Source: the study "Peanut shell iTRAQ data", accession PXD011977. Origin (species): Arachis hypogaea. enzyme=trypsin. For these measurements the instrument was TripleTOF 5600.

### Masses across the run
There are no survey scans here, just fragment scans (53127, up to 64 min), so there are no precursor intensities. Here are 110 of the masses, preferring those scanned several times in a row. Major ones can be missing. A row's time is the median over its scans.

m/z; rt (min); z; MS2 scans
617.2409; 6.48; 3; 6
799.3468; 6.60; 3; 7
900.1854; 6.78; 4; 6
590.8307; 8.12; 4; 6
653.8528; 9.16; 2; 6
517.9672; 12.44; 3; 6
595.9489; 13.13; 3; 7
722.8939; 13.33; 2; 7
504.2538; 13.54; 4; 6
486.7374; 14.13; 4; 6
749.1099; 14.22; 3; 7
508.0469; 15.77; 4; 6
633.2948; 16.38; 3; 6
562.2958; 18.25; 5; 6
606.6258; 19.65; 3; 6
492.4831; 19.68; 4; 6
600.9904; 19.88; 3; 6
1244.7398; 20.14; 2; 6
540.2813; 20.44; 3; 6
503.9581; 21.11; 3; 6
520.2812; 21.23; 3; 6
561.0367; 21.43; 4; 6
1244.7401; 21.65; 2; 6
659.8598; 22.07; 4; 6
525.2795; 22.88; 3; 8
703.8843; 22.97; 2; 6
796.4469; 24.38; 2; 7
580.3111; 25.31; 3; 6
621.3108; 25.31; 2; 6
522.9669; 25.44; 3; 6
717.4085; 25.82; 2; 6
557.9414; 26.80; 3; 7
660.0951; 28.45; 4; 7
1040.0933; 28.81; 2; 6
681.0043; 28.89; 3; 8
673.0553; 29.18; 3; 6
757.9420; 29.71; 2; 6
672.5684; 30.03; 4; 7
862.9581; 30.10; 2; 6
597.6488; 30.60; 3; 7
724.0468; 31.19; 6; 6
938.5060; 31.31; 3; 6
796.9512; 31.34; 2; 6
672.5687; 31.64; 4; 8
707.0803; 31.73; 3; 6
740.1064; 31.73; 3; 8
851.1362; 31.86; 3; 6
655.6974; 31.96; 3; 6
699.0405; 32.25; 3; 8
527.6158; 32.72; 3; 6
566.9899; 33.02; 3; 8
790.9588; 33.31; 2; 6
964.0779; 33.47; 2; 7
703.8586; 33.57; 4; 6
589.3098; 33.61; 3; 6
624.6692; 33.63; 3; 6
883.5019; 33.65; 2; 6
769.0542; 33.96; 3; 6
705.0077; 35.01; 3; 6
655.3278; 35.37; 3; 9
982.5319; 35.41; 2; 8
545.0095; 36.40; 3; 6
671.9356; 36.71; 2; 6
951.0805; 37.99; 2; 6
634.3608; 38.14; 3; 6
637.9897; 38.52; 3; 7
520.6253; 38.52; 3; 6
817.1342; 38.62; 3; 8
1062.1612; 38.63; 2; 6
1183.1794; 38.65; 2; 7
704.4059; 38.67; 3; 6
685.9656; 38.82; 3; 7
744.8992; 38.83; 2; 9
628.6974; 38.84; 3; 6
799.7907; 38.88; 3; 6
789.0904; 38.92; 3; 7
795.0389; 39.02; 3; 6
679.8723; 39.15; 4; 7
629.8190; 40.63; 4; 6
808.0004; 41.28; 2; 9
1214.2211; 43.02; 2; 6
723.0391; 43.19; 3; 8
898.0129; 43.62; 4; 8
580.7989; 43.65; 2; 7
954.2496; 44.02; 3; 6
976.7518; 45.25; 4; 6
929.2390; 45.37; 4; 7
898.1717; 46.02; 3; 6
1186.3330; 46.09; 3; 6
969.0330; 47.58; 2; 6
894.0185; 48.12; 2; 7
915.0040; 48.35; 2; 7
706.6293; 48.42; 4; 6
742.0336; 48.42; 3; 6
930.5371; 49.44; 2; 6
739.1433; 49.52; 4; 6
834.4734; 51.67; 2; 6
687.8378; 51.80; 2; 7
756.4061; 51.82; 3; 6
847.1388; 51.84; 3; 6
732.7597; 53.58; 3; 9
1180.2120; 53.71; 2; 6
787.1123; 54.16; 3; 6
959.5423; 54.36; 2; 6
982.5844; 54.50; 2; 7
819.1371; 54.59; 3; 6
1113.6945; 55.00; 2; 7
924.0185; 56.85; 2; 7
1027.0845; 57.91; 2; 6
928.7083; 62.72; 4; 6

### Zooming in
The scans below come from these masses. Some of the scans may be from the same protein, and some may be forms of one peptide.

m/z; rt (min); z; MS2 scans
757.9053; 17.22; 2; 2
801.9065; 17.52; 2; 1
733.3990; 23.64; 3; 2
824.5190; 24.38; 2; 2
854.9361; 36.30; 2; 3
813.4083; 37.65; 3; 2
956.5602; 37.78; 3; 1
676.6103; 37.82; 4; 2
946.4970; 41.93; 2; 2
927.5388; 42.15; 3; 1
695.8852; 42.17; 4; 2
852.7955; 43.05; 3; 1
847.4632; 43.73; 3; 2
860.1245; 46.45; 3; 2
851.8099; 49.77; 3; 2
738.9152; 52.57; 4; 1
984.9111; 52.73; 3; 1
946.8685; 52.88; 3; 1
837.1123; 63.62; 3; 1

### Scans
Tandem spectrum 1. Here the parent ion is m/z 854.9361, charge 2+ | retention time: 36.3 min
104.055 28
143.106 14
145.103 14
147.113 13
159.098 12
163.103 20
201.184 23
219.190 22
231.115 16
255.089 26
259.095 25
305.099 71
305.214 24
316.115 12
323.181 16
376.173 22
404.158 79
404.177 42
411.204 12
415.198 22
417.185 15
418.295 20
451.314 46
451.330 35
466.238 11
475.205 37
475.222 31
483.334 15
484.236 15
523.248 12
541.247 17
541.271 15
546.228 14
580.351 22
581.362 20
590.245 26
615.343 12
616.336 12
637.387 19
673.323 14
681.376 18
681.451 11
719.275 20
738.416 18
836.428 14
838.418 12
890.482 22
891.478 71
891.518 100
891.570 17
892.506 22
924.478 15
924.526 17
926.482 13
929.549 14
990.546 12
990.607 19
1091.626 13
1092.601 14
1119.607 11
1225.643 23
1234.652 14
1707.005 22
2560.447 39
Marked peaks: 451.314: y1; 681.376: y3; 891.518: y5; 1119.607: y7; 1234.652: y8; 305.099: b2; 475.205: b4; 719.275: b6; 376.173: a3; 316.115: int. ADE; 104.055: imm(M); 305.214: whole tag
Assignment: (+42.01)-MMVADEVPLDDK(+304.21), probability 0.99

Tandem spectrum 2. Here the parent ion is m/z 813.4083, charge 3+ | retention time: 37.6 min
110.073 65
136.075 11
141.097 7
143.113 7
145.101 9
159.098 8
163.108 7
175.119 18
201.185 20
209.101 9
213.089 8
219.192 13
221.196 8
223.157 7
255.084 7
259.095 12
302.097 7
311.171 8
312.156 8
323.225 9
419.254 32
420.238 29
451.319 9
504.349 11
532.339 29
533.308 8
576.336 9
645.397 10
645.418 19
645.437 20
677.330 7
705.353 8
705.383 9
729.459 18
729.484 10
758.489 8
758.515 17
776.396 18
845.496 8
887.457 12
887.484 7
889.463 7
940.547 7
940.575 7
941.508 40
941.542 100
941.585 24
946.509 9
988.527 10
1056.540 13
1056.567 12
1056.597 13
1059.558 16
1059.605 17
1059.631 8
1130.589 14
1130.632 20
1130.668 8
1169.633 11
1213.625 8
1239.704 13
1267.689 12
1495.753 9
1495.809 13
Marked peaks: 175.119: y1; 677.330: y6; 887.484: y8; 988.527: y9; 420.238: b1; 576.336: b3; 705.383: b4; 776.396: b5; 946.509: b7
Assignment: (+304.21)-DGVEALGSMGNDTPLAVMSNR, probability 0.90

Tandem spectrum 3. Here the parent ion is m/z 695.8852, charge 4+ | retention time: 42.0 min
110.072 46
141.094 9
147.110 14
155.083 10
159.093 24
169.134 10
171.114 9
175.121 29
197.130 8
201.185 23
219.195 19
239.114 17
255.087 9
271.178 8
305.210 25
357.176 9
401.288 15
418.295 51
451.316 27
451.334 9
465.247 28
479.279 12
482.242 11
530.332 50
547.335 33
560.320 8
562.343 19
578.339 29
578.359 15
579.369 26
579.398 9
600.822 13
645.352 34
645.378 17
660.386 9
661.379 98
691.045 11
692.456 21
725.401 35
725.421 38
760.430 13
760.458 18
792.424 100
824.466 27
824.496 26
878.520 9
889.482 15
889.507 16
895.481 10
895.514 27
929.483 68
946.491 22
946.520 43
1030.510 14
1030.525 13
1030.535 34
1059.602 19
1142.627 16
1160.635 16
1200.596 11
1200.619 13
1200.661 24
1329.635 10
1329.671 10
Marked peaks: 451.316: y1; 579.369: y2; 692.456: y3; 878.520: y4; 479.279: b2; 578.339: b3; 725.421: b4; 824.496: b5; 895.514: b6; 562.343: y2-17; 1142.627: y18-18^2+; 159.093: imm(W); 305.210: whole tag
Assignment: (+304.21)-SSVFVAPTPGMPVSQIWIQK(+304.21), probability 0.90

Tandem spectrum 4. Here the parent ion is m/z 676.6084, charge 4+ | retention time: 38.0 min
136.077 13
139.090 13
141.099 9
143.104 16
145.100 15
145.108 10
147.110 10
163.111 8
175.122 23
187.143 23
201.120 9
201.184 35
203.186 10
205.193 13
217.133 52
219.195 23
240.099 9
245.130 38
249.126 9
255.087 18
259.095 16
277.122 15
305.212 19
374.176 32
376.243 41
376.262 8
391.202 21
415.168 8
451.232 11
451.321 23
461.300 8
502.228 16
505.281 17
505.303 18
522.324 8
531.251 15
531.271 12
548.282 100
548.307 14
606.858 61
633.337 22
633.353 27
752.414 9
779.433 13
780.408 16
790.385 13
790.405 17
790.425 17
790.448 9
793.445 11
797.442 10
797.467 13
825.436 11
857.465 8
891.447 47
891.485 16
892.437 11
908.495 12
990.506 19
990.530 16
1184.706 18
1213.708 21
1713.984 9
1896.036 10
Marked peaks: 175.122: y1; 451.232: y3; 548.282: y4; 790.405: y6; 891.447: y7; 990.530: y8; 376.243: b1; 633.353: b3; 780.408: b4; 606.858: b5^2+; 793.445: b8^2+; 857.465: b9^2+; 531.251: y4-17; 1896.036: b11-18; 502.228: int. PFEQ; 305.212: whole tag
Assignment: (+304.21)-AEQFK(+304.21)PFEQVTLEPFER, probability 0.99

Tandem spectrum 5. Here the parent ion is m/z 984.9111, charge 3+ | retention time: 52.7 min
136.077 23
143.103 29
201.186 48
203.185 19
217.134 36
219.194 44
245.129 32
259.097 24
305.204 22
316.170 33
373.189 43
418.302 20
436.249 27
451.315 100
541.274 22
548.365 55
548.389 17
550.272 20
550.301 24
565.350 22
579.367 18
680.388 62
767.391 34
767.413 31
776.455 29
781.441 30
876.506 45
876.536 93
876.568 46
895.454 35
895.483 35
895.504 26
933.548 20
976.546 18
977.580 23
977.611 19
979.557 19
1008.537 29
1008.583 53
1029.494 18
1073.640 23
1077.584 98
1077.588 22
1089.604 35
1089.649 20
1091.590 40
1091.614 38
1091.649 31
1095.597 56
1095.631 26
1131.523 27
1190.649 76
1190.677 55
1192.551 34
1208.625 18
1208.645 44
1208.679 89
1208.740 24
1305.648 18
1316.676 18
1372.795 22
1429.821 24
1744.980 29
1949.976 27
Marked peaks: 451.315: y1; 579.367: y2; 876.536: y5; 977.580: y6; 1091.649: y7; 1372.795: y10; 1429.821: y11; 1744.980: y14; 680.388: b3; 781.441: b4; 895.483: b5; 1008.583: b6; 1095.597: b7; 1208.679: b8; 1073.640: y7-18; 1077.588: b7-18; 1190.677: b8-18; 541.274: int. PFAGPA
Assignment: (+304.21)-FLDTNISIPFAGPALNTPSLQK(+304.21), probability 0.99

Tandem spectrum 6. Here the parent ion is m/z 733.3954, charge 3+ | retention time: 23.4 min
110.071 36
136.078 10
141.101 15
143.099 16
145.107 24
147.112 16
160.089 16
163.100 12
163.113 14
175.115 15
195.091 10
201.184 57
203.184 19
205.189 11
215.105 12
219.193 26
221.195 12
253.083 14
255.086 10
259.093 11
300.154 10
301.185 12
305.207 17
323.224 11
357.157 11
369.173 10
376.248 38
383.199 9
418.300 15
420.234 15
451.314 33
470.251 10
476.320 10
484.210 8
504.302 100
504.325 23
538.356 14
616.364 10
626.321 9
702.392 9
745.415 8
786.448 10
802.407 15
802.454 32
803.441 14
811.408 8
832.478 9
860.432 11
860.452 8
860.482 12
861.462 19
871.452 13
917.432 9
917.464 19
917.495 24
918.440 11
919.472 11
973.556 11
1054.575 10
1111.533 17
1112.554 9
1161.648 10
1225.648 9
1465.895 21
Marked peaks: 175.115: y1; 616.364: y5; 745.415: y6; 802.454: y7; 917.464: y8; 1111.533: y10; 376.248: b1; 504.302: b2; 860.452: b5; 973.556: b6; 476.320: a2; 300.154: int. GEI; 357.157: int. QPM; 110.071: imm(H); 861.462: b5 isotope
Assignment: (+304.21)-AQPMQILGHN(+0.98)GEINTLR with an M+1 precursor, probability 0.60

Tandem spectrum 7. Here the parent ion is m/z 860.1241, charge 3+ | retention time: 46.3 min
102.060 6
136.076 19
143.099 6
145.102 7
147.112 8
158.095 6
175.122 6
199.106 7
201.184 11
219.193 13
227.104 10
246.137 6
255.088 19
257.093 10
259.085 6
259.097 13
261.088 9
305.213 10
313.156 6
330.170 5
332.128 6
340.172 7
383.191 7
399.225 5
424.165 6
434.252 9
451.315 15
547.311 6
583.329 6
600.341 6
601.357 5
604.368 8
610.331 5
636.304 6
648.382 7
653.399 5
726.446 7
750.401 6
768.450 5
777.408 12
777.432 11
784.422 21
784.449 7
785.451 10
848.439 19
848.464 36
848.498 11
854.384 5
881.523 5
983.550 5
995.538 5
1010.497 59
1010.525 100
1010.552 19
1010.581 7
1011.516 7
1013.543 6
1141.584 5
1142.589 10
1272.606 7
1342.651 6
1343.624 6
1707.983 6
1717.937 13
Marked peaks: 175.122: y1; 600.341: y5; 784.422: y7; 1010.525: y9; 434.252: b1; 648.382: b3; 777.432: b4; 848.464: b5; 1011.516: b6; 1142.589: b7; 1342.651: b9; 158.095: y1-17; 583.329: y5-17; 610.331: y11-17^2+; 332.128: int. MEA; 383.191: int. PSPT; 136.076: imm(Y); 305.213: whole tag
Assignment: (+304.21)-ELTEAYMEALIPEPSPTNIR, probability 0.99

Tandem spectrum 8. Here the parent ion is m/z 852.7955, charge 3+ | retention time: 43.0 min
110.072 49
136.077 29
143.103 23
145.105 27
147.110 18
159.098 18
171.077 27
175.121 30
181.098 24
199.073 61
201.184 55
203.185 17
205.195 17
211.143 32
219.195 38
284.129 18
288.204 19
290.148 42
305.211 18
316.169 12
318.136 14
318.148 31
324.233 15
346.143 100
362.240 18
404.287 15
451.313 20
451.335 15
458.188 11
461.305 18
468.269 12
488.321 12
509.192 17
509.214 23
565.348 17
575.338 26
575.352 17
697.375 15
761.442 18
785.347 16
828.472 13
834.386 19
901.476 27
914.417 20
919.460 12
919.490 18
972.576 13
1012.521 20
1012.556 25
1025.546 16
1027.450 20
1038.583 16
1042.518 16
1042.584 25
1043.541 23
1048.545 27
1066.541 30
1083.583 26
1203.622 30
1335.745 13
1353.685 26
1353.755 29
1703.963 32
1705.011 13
Marked peaks: 175.121: y1; 290.148: y2; 1353.755: y13; 1048.545: y19^2+; 362.240: b1; 461.305: b2; 575.352: b3; 761.442: b4; 919.490: b6; 1203.622: b8; 1012.556: b16^2+; 1025.546: y10-17; 1335.745: y13-18; 901.476: b6-18; 324.233: int. LPL; 110.072: imm(H)
Assignment: (+304.21)-GVNWASFHPTLPLIVSGADDR, probability 0.90

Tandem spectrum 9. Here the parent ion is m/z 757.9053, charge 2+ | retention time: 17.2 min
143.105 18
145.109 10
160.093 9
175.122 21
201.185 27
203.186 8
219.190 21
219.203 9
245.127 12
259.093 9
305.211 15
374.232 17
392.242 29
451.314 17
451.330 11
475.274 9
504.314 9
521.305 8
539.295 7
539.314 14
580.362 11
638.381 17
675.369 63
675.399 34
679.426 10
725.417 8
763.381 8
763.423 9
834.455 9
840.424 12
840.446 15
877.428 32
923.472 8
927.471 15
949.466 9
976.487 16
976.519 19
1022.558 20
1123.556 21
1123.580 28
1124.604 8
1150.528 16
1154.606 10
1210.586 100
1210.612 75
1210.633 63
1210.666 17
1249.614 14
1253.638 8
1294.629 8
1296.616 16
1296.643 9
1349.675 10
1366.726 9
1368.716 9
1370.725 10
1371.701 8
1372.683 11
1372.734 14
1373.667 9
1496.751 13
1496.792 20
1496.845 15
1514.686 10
Marked peaks: 175.122: y1; 675.369: y6; 877.428: y8; 976.519: y9; 1123.580: y10; 392.242: b1; 539.314: b2; 638.381: b3; 725.417: b4; 840.446: b5; 927.471: b6; 1154.606: b8; 245.127: y2-17; 521.305: b2-18; 1022.558: b7-18
Assignment: (+304.21)-SFVSDSINVSR, probability 0.99

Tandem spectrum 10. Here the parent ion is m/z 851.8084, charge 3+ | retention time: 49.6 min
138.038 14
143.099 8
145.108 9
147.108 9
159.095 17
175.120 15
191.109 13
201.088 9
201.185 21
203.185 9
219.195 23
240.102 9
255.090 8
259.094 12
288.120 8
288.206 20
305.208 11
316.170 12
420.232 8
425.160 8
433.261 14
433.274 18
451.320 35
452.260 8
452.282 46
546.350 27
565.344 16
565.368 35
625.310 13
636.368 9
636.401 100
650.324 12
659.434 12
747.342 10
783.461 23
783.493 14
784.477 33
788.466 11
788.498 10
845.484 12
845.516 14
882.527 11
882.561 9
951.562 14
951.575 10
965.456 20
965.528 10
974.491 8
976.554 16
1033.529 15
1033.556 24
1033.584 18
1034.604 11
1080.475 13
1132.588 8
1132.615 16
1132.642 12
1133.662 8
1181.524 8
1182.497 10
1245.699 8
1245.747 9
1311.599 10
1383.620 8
Marked peaks: 451.320: y1; 965.528: y5; 433.274: b1; 546.350: b2; 659.434: b3; 845.516: b5; 976.554: b6; 1033.556: b7; 1132.642: b8; 1245.699: b9
Assignment: (+304.21)-QLLEGMGVLLTEEEQQK(+304.21), probability 0.99

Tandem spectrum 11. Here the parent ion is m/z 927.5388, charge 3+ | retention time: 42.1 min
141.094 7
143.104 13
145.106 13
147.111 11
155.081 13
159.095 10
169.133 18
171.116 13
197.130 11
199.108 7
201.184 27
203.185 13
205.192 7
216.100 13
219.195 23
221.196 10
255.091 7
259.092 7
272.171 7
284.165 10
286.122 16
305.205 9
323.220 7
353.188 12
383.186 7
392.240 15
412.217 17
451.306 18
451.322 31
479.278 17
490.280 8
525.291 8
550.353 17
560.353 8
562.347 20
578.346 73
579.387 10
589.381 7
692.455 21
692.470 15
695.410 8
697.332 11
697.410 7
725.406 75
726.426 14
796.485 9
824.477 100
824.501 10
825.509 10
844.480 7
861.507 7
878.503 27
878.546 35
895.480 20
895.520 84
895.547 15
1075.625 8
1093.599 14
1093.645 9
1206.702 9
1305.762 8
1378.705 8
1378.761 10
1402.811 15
Same neutral mass as scan 3, at another charge and at about the same time. The peaks in common include scan 3's b2, b3, b4, b6, y1 and y3.
Marked peaks: 451.322: y1; 579.387: y2; 692.455: y3; 878.546: y4; 560.353: y6^2+; 1206.702: y7; 1305.762: y8; 1402.811: y9; 844.480: y12^2+; 392.240: b1; 479.278: b2; 578.346: b3; 725.406: b4; 824.477: b5; 895.520: b6; 1093.599: b8; 1378.761: b11; 562.347: y2-17; 861.507: y4-17; 1075.625: b8-18; 550.353: a3; 796.485: a5; 155.081: int. PG; 169.133: int. PV-28; 197.130: int. PV; 199.108: int. PT; 216.100: int. SQ; 286.122: int. PGM; 412.217: int. PVSQ
Assignment: (+304.21)-SSVFVAPTPGMPVSQIWIQK(+304.21), probability 0.99

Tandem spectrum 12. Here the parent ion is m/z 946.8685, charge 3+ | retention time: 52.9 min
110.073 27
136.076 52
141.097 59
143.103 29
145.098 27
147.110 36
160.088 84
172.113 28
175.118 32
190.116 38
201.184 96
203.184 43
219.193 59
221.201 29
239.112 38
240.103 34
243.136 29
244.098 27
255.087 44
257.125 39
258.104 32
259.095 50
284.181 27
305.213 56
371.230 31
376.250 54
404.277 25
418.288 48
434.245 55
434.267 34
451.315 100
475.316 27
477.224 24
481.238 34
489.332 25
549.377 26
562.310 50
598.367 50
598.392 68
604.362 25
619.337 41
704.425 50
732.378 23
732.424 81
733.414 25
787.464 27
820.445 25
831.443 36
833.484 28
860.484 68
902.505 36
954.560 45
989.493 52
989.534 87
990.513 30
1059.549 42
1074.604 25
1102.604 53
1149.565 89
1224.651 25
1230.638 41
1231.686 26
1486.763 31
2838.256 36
Marked peaks: 451.315: y1; 598.392: y2; 954.560: y5; 562.310: b2; 619.337: b3; 732.424: b4; 860.484: b5; 989.534: b6; 1102.604: b7; 1486.763: b10; 704.425: a4; 305.213: whole tag
Assignment: (+304.21)-EQGIQEIQQQIGEVNEIFK(+304.21), probability 0.99

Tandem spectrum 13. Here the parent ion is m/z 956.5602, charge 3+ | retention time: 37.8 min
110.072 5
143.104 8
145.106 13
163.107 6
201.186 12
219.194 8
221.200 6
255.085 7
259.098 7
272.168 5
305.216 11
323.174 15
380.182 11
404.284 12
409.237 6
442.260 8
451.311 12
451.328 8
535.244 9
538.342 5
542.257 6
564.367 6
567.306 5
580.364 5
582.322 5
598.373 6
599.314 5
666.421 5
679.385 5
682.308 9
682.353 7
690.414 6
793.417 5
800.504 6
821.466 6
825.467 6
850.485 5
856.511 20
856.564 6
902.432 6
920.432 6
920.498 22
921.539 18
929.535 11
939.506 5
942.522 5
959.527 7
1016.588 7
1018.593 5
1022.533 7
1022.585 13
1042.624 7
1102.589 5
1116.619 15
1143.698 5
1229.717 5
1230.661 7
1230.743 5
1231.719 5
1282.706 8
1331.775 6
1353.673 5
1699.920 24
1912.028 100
Marked peaks: 451.311: y1; 538.342: y2; 666.421: y3; 921.539: y6; 1022.585: y7; 1282.706: y9; 690.414: b4; 920.498: b6; 1116.619: b8; 1229.717: b9; 305.216: whole tag
Assignment: (+304.21)-SAVQTEPVIEQVFLTPSAQSK(+304.21), probability 0.99

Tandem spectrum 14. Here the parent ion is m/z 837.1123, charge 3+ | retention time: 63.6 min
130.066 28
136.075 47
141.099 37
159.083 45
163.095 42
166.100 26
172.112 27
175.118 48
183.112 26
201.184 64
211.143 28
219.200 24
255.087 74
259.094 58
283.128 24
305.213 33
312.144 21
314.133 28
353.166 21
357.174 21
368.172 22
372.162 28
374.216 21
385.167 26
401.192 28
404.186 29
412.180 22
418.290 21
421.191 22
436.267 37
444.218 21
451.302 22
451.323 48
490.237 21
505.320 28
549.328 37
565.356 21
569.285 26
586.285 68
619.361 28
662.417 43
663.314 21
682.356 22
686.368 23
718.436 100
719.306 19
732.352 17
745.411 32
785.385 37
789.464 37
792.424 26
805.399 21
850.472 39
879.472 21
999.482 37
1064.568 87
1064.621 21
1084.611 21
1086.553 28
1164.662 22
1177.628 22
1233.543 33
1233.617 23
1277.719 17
Marked peaks: 175.118: y1; 374.216: y3; 586.285: y5; 785.385: y7; 999.482: y9; 549.328: b2; 662.417: b3; 850.472: b5; 1064.568: b7; 412.180: int. AQPD; 305.213: whole tag
Assignment: (+304.21)-MLIGMVDVIFSDVAQPDQAR, probability 0.90

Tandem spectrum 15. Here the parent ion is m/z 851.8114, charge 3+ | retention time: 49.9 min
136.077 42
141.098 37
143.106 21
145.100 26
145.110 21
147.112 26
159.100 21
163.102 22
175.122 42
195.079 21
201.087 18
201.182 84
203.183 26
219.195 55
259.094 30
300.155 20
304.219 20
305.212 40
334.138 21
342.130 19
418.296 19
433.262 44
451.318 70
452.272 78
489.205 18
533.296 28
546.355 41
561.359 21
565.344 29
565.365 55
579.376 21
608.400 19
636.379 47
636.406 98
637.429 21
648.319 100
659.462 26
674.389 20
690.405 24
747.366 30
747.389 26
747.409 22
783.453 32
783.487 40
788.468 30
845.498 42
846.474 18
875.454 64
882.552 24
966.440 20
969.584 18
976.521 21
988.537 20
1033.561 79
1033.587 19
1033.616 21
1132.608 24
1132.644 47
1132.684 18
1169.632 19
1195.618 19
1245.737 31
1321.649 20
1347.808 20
The same precursor as scan 10 and at about the same time. The peaks in common include scan 10's b2, b5, b7, b8 and y1.
Marked peaks: 451.318: y1; 579.376: y2; 1195.618: y7; 546.355: b2; 788.468: b4; 845.498: b5; 1033.561: b7; 1132.644: b8; 1245.737: b9; 690.405: y3-17; 305.212: whole tag
Assignment: (+304.21)-QLLEGMGVLLTEEEQQK(+304.21), probability 0.99

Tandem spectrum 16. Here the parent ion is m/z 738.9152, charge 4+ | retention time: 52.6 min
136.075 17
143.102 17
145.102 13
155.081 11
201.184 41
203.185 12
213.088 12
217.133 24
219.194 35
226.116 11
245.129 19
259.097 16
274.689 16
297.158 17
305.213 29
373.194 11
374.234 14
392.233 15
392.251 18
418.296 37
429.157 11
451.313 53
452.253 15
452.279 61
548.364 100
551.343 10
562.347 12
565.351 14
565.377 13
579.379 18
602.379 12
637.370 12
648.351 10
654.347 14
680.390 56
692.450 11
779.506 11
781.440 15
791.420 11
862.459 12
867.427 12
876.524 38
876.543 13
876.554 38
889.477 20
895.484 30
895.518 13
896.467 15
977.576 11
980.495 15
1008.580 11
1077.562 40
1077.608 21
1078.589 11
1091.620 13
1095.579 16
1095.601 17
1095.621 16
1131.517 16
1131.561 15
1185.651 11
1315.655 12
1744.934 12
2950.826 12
The same neutral mass as scan 5, at another charge and at about the same time. The peaks in common include scan 5's b4, b5, b6, b7, y1, y2, y5 and y6.
Marked peaks: 451.313: y1; 579.379: y2; 692.450: y3; 779.506: y4; 876.543: y5; 977.576: y6; 1091.620: y7; 452.279: b1; 680.390: b3; 781.440: b4; 895.484: b5; 1008.580: b6; 1095.601: b7; 562.347: y2-17; 1185.651: y20-18^2+; 1077.608: b7-18; 1078.589: b7-17; 226.116: int. AGP; 305.213: whole tag
Assignment: (+304.21)-FLDTNISIPFAGPALNTPSLQK(+304.21), probability 0.99

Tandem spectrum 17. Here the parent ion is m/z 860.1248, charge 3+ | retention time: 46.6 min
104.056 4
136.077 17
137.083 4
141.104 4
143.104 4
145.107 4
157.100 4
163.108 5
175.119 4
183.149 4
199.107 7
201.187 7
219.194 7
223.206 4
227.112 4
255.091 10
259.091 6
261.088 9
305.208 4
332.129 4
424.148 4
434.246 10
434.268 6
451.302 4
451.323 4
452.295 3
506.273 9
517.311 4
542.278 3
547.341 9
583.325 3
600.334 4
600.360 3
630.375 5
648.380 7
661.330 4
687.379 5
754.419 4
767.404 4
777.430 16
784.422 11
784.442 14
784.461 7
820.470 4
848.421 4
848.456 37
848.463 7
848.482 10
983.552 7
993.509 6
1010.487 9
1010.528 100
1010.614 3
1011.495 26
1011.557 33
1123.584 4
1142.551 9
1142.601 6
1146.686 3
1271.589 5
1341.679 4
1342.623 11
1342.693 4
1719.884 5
The same precursor as scan 7 and at about the same time. Shared peaks include scan 7's b3, b4, b5, y1, y5, y7 and y9.
Marked peaks: 175.119: y1; 600.334: y5; 687.379: y6; 784.422: y7; 1010.528: y9; 547.341: b2; 648.380: b3; 777.430: b4; 848.463: b5; 1142.551: b7; 1271.589: b8; 583.325: y5-17; 767.404: y7-17; 630.375: b3-18; 993.509: b6-18; 820.470: a5; 136.077: imm(Y)
Assignment: (+304.21)-ELTEAYMEALIPEPSPTNIR, probability 0.99

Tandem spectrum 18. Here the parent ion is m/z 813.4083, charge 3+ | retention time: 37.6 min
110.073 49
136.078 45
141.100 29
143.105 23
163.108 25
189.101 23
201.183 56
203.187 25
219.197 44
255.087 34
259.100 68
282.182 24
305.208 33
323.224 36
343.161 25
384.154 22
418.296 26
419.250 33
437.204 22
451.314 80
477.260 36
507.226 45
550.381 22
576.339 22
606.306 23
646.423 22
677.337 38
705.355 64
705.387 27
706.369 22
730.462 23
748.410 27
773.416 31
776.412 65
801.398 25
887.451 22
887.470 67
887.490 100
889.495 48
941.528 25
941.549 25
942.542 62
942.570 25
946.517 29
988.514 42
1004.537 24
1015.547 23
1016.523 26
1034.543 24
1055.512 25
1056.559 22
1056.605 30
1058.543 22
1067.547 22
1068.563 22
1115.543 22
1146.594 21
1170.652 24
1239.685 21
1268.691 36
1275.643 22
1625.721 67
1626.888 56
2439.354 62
Same precursor as scan 2 and at about the same time. Recurring here: that scan's b3, b5, b7, y6, y8 and y9.
Marked peaks: 507.226: y4; 606.306: y5; 677.337: y6; 887.470: y8; 988.514: y9; 477.260: b2; 576.339: b3; 776.412: b5; 889.495: b6; 946.517: b7; 1015.547: b8-18; 1146.594: b9-18; 748.410: a5; 282.182: int. PLA
Assignment: (+304.21)-DGVEALGSMGNDTPLAVMSNR, probability 0.99

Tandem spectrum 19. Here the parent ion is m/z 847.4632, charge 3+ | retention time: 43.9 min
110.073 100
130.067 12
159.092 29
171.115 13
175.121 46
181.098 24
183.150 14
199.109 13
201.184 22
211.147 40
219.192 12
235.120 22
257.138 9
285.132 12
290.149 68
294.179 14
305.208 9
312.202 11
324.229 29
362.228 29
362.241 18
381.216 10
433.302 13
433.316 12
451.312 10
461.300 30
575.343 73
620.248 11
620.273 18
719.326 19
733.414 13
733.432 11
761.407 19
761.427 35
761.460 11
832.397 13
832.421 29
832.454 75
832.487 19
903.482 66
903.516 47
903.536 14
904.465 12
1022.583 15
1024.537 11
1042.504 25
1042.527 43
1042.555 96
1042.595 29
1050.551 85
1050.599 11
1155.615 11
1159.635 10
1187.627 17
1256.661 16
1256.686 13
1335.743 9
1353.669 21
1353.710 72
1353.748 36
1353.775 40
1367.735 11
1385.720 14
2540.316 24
Marked peaks: 175.121: y1; 290.149: y2; 620.273: y6; 719.326: y7; 832.421: y8; 1042.555: y10; 1155.615: y11; 1256.686: y12; 1353.748: y13; 362.228: b1; 461.300: b2; 575.343: b3; 761.427: b4; 832.454: b5; 903.482: b6; 1050.551: b7; 1187.627: b8; 1385.720: b10; 1024.537: y10-18; 1335.743: y13-18; 1367.735: b10-18; 433.302: a2; 733.432: a4; 1159.635: a8; 181.098: int. PT-18; 199.109: int. PT; 235.120: int. HP; 257.138: int. FH-28; 285.132: int. FH; 324.229: int. LPL; 110.073: imm(H); 159.092: imm(W)
Assignment: (+304.21)-GVNWAAFHPTLPLIVSGADDR, probability 0.99

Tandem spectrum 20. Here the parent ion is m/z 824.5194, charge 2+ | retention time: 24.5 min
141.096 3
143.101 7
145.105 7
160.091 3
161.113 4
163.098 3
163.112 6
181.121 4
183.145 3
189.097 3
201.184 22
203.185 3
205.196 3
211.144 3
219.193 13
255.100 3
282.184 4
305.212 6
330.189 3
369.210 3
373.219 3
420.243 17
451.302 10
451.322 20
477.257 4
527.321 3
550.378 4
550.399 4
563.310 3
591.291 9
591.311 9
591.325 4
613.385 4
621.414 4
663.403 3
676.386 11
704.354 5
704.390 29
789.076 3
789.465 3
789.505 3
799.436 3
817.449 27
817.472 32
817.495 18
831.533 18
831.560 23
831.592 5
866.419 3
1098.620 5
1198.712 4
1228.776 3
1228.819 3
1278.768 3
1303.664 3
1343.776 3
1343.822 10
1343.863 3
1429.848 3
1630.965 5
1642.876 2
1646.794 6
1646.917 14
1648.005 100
Marked peaks: 451.322: y1; 550.378: y2; 621.414: y3; 831.560: y5; 1228.776: y9; 420.243: b1; 477.257: b2; 591.311: b3; 704.390: b4; 817.472: b5; 563.310: a3; 282.184: int. PLA; 305.212: whole tag
Assignment: (+304.21)-DGNLIPLAVK(+304.21), probability 0.99

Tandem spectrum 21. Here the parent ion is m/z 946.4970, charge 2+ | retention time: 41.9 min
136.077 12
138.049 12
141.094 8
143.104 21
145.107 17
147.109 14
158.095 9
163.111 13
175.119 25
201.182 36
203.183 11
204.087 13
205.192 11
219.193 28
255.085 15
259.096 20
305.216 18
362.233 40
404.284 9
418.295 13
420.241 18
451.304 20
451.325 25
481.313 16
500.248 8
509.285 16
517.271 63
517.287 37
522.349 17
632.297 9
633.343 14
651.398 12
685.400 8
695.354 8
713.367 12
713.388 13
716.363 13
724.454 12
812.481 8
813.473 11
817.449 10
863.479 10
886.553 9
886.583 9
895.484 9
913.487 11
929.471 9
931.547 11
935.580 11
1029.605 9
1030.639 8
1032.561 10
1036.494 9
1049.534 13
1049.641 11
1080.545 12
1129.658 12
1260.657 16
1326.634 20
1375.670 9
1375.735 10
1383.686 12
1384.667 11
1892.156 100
Marked peaks: 175.119: y1; 517.271: y5; 632.297: y6; 1326.634: y12; 362.233: b1; 713.388: b4; 1260.657: b9; 1375.670: b10; 158.095: y1-17; 500.248: y5-17; 895.484: b6-18; 481.313: a2; 685.400: a4
Assignment: (+304.21)-GFGFVTFAEDGVADR, probability 0.90

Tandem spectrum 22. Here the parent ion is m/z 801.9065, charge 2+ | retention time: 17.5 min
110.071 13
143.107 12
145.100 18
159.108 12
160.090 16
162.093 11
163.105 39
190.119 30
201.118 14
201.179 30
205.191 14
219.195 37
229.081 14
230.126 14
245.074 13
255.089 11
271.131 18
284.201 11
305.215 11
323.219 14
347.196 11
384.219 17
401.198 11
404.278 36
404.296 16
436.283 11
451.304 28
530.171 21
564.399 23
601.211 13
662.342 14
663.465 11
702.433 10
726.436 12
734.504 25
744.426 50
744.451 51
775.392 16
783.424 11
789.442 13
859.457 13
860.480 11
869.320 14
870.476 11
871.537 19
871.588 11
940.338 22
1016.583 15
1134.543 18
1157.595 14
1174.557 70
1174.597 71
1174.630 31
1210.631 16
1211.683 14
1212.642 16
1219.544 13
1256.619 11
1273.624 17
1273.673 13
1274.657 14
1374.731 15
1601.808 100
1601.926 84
Marked peaks: 564.399: y2; 663.465: y3; 734.504: y4; 1374.731: y10; 229.081: b2; 530.171: b5; 601.211: b6; 940.338: b9; 110.071: imm(H)
Assignment: (+42.01)-ADEGDAMHAVLK(+304.21), probability 0.90

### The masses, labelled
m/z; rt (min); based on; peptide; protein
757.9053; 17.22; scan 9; (+304.21)-SFVSDSINVSR; NADP-dependent oxidoreductase domain-containing protein (A0A445EAM9)
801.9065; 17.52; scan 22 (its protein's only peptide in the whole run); (+42.01)-ADEGDAMHAVLK(+304.21); Plasma membrane ATPase (A0A445B3A8) (rests on one peptide)
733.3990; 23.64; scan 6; (+304.21)-AQPMQILGHN(+0.98)GEINTLR with an M+1 precursor (uncertain); glutamate synthase (NADH) (A0A445CVC3), if the peptide is right
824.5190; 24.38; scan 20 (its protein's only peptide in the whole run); (+304.21)-DGNLIPLAVK(+304.21); Protein groES (A0A445EDG5) (rests on one peptide)
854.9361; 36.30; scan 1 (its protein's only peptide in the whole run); (+42.01)-MMVADEVPLDDK(+304.21); Vacuolar protein sorting-associated protein 51 homolog (A0A445BM10) (rests on one peptide)
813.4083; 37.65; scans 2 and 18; (+304.21)-DGVEALGSMGNDTPLAVMSNR; glutamate synthase (NADH) (A0A445CVC3)
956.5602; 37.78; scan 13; (+304.21)-SAVQTEPVIEQVFLTPSAQSK(+304.21); glutamate synthase (NADH) (A0A445CVC3)
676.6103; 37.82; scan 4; (+304.21)-AEQFK(+304.21)PFEQVTLEPFER; Mediator of RNA polymerase II transcription subunit 36a (A0A445CYZ8)
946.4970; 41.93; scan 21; (+304.21)-GFGFVTFAEDGVADR; RRM domain-containing protein (A0A444ZAA2)
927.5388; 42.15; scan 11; (+304.21)-SSVFVAPTPGMPVSQIWIQK(+304.21); Coatomer subunit alpha (A0A445A8G9)
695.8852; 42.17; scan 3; (+304.21)-SSVFVAPTPGMPVSQIWIQK(+304.21); Coatomer subunit alpha (A0A445A8G9)
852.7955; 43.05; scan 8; (+304.21)-GVNWASFHPTLPLIVSGADDR; a variant or close relative of Coatomer subunit alpha (A0A445A8G9)
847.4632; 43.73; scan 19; (+304.21)-GVNWAAFHPTLPLIVSGADDR; Coatomer subunit alpha (A0A445A8G9)
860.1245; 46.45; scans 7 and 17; (+304.21)-ELTEAYMEALIPEPSPTNIR; AAA+ ATPase domain-containing protein (A0A445CGP0)
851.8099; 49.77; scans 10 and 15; (+304.21)-QLLEGMGVLLTEEEQQK(+304.21); AAA+ ATPase domain-containing protein (A0A445CGP0)
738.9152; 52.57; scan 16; (+304.21)-FLDTNISIPFAGPALNTPSLQK(+304.21); NADP-dependent oxidoreductase domain-containing protein (A0A445EAM9)
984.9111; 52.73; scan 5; (+304.21)-FLDTNISIPFAGPALNTPSLQK(+304.21); NADP-dependent oxidoreductase domain-containing protein (A0A445EAM9)
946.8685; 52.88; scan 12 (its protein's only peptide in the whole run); (+304.21)-EQGIQEIQQQIGEVNEIFK(+304.21); t-SNARE coiled-coil homology domain-containing protein (A0A445ETQ0) (rests on one peptide)
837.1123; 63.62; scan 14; (+304.21)-MLIGMVDVIFSDVAQPDQAR; Mediator of RNA polymerase II transcription subunit 36a (A0A445CYZ8)

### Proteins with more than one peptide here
- Scans 2, 13 and 18: 2 peptides of glutamate synthase (NADH) (Ahy_A06g030121, A0A445CVC3). These scans cover residues 223-243 and 630-650 of its 2226 residues. Scan 6 may belong here too.
- Scans 3, 8, 11 and 19: 3 peptides of Coatomer subunit alpha (Ahy_B03g068055, A0A445A8G9) or of its close relatives.
- Scans 4 and 14: 2 peptides of Mediator of RNA polymerase II transcription subunit 36a (Ahy_A05g021934, A0A445CYZ8). These scans cover residues 204-223 and 267-283 of its 302 residues.
- Scans 5, 9 and 16: 2 peptides of NADP-dependent oxidoreductase domain-containing protein (Ahy_A02g006687, A0A445EAM9). These scans cover residues 139-149 and 255-276 of its 380 residues.
- Scans 7, 10, 15 and 17: 2 peptides of AAA+ ATPase domain-containing protein (Ahy_A07g036644, A0A445CGP0). These scans cover residues 186-205 and 737-753 of its 1008 residues.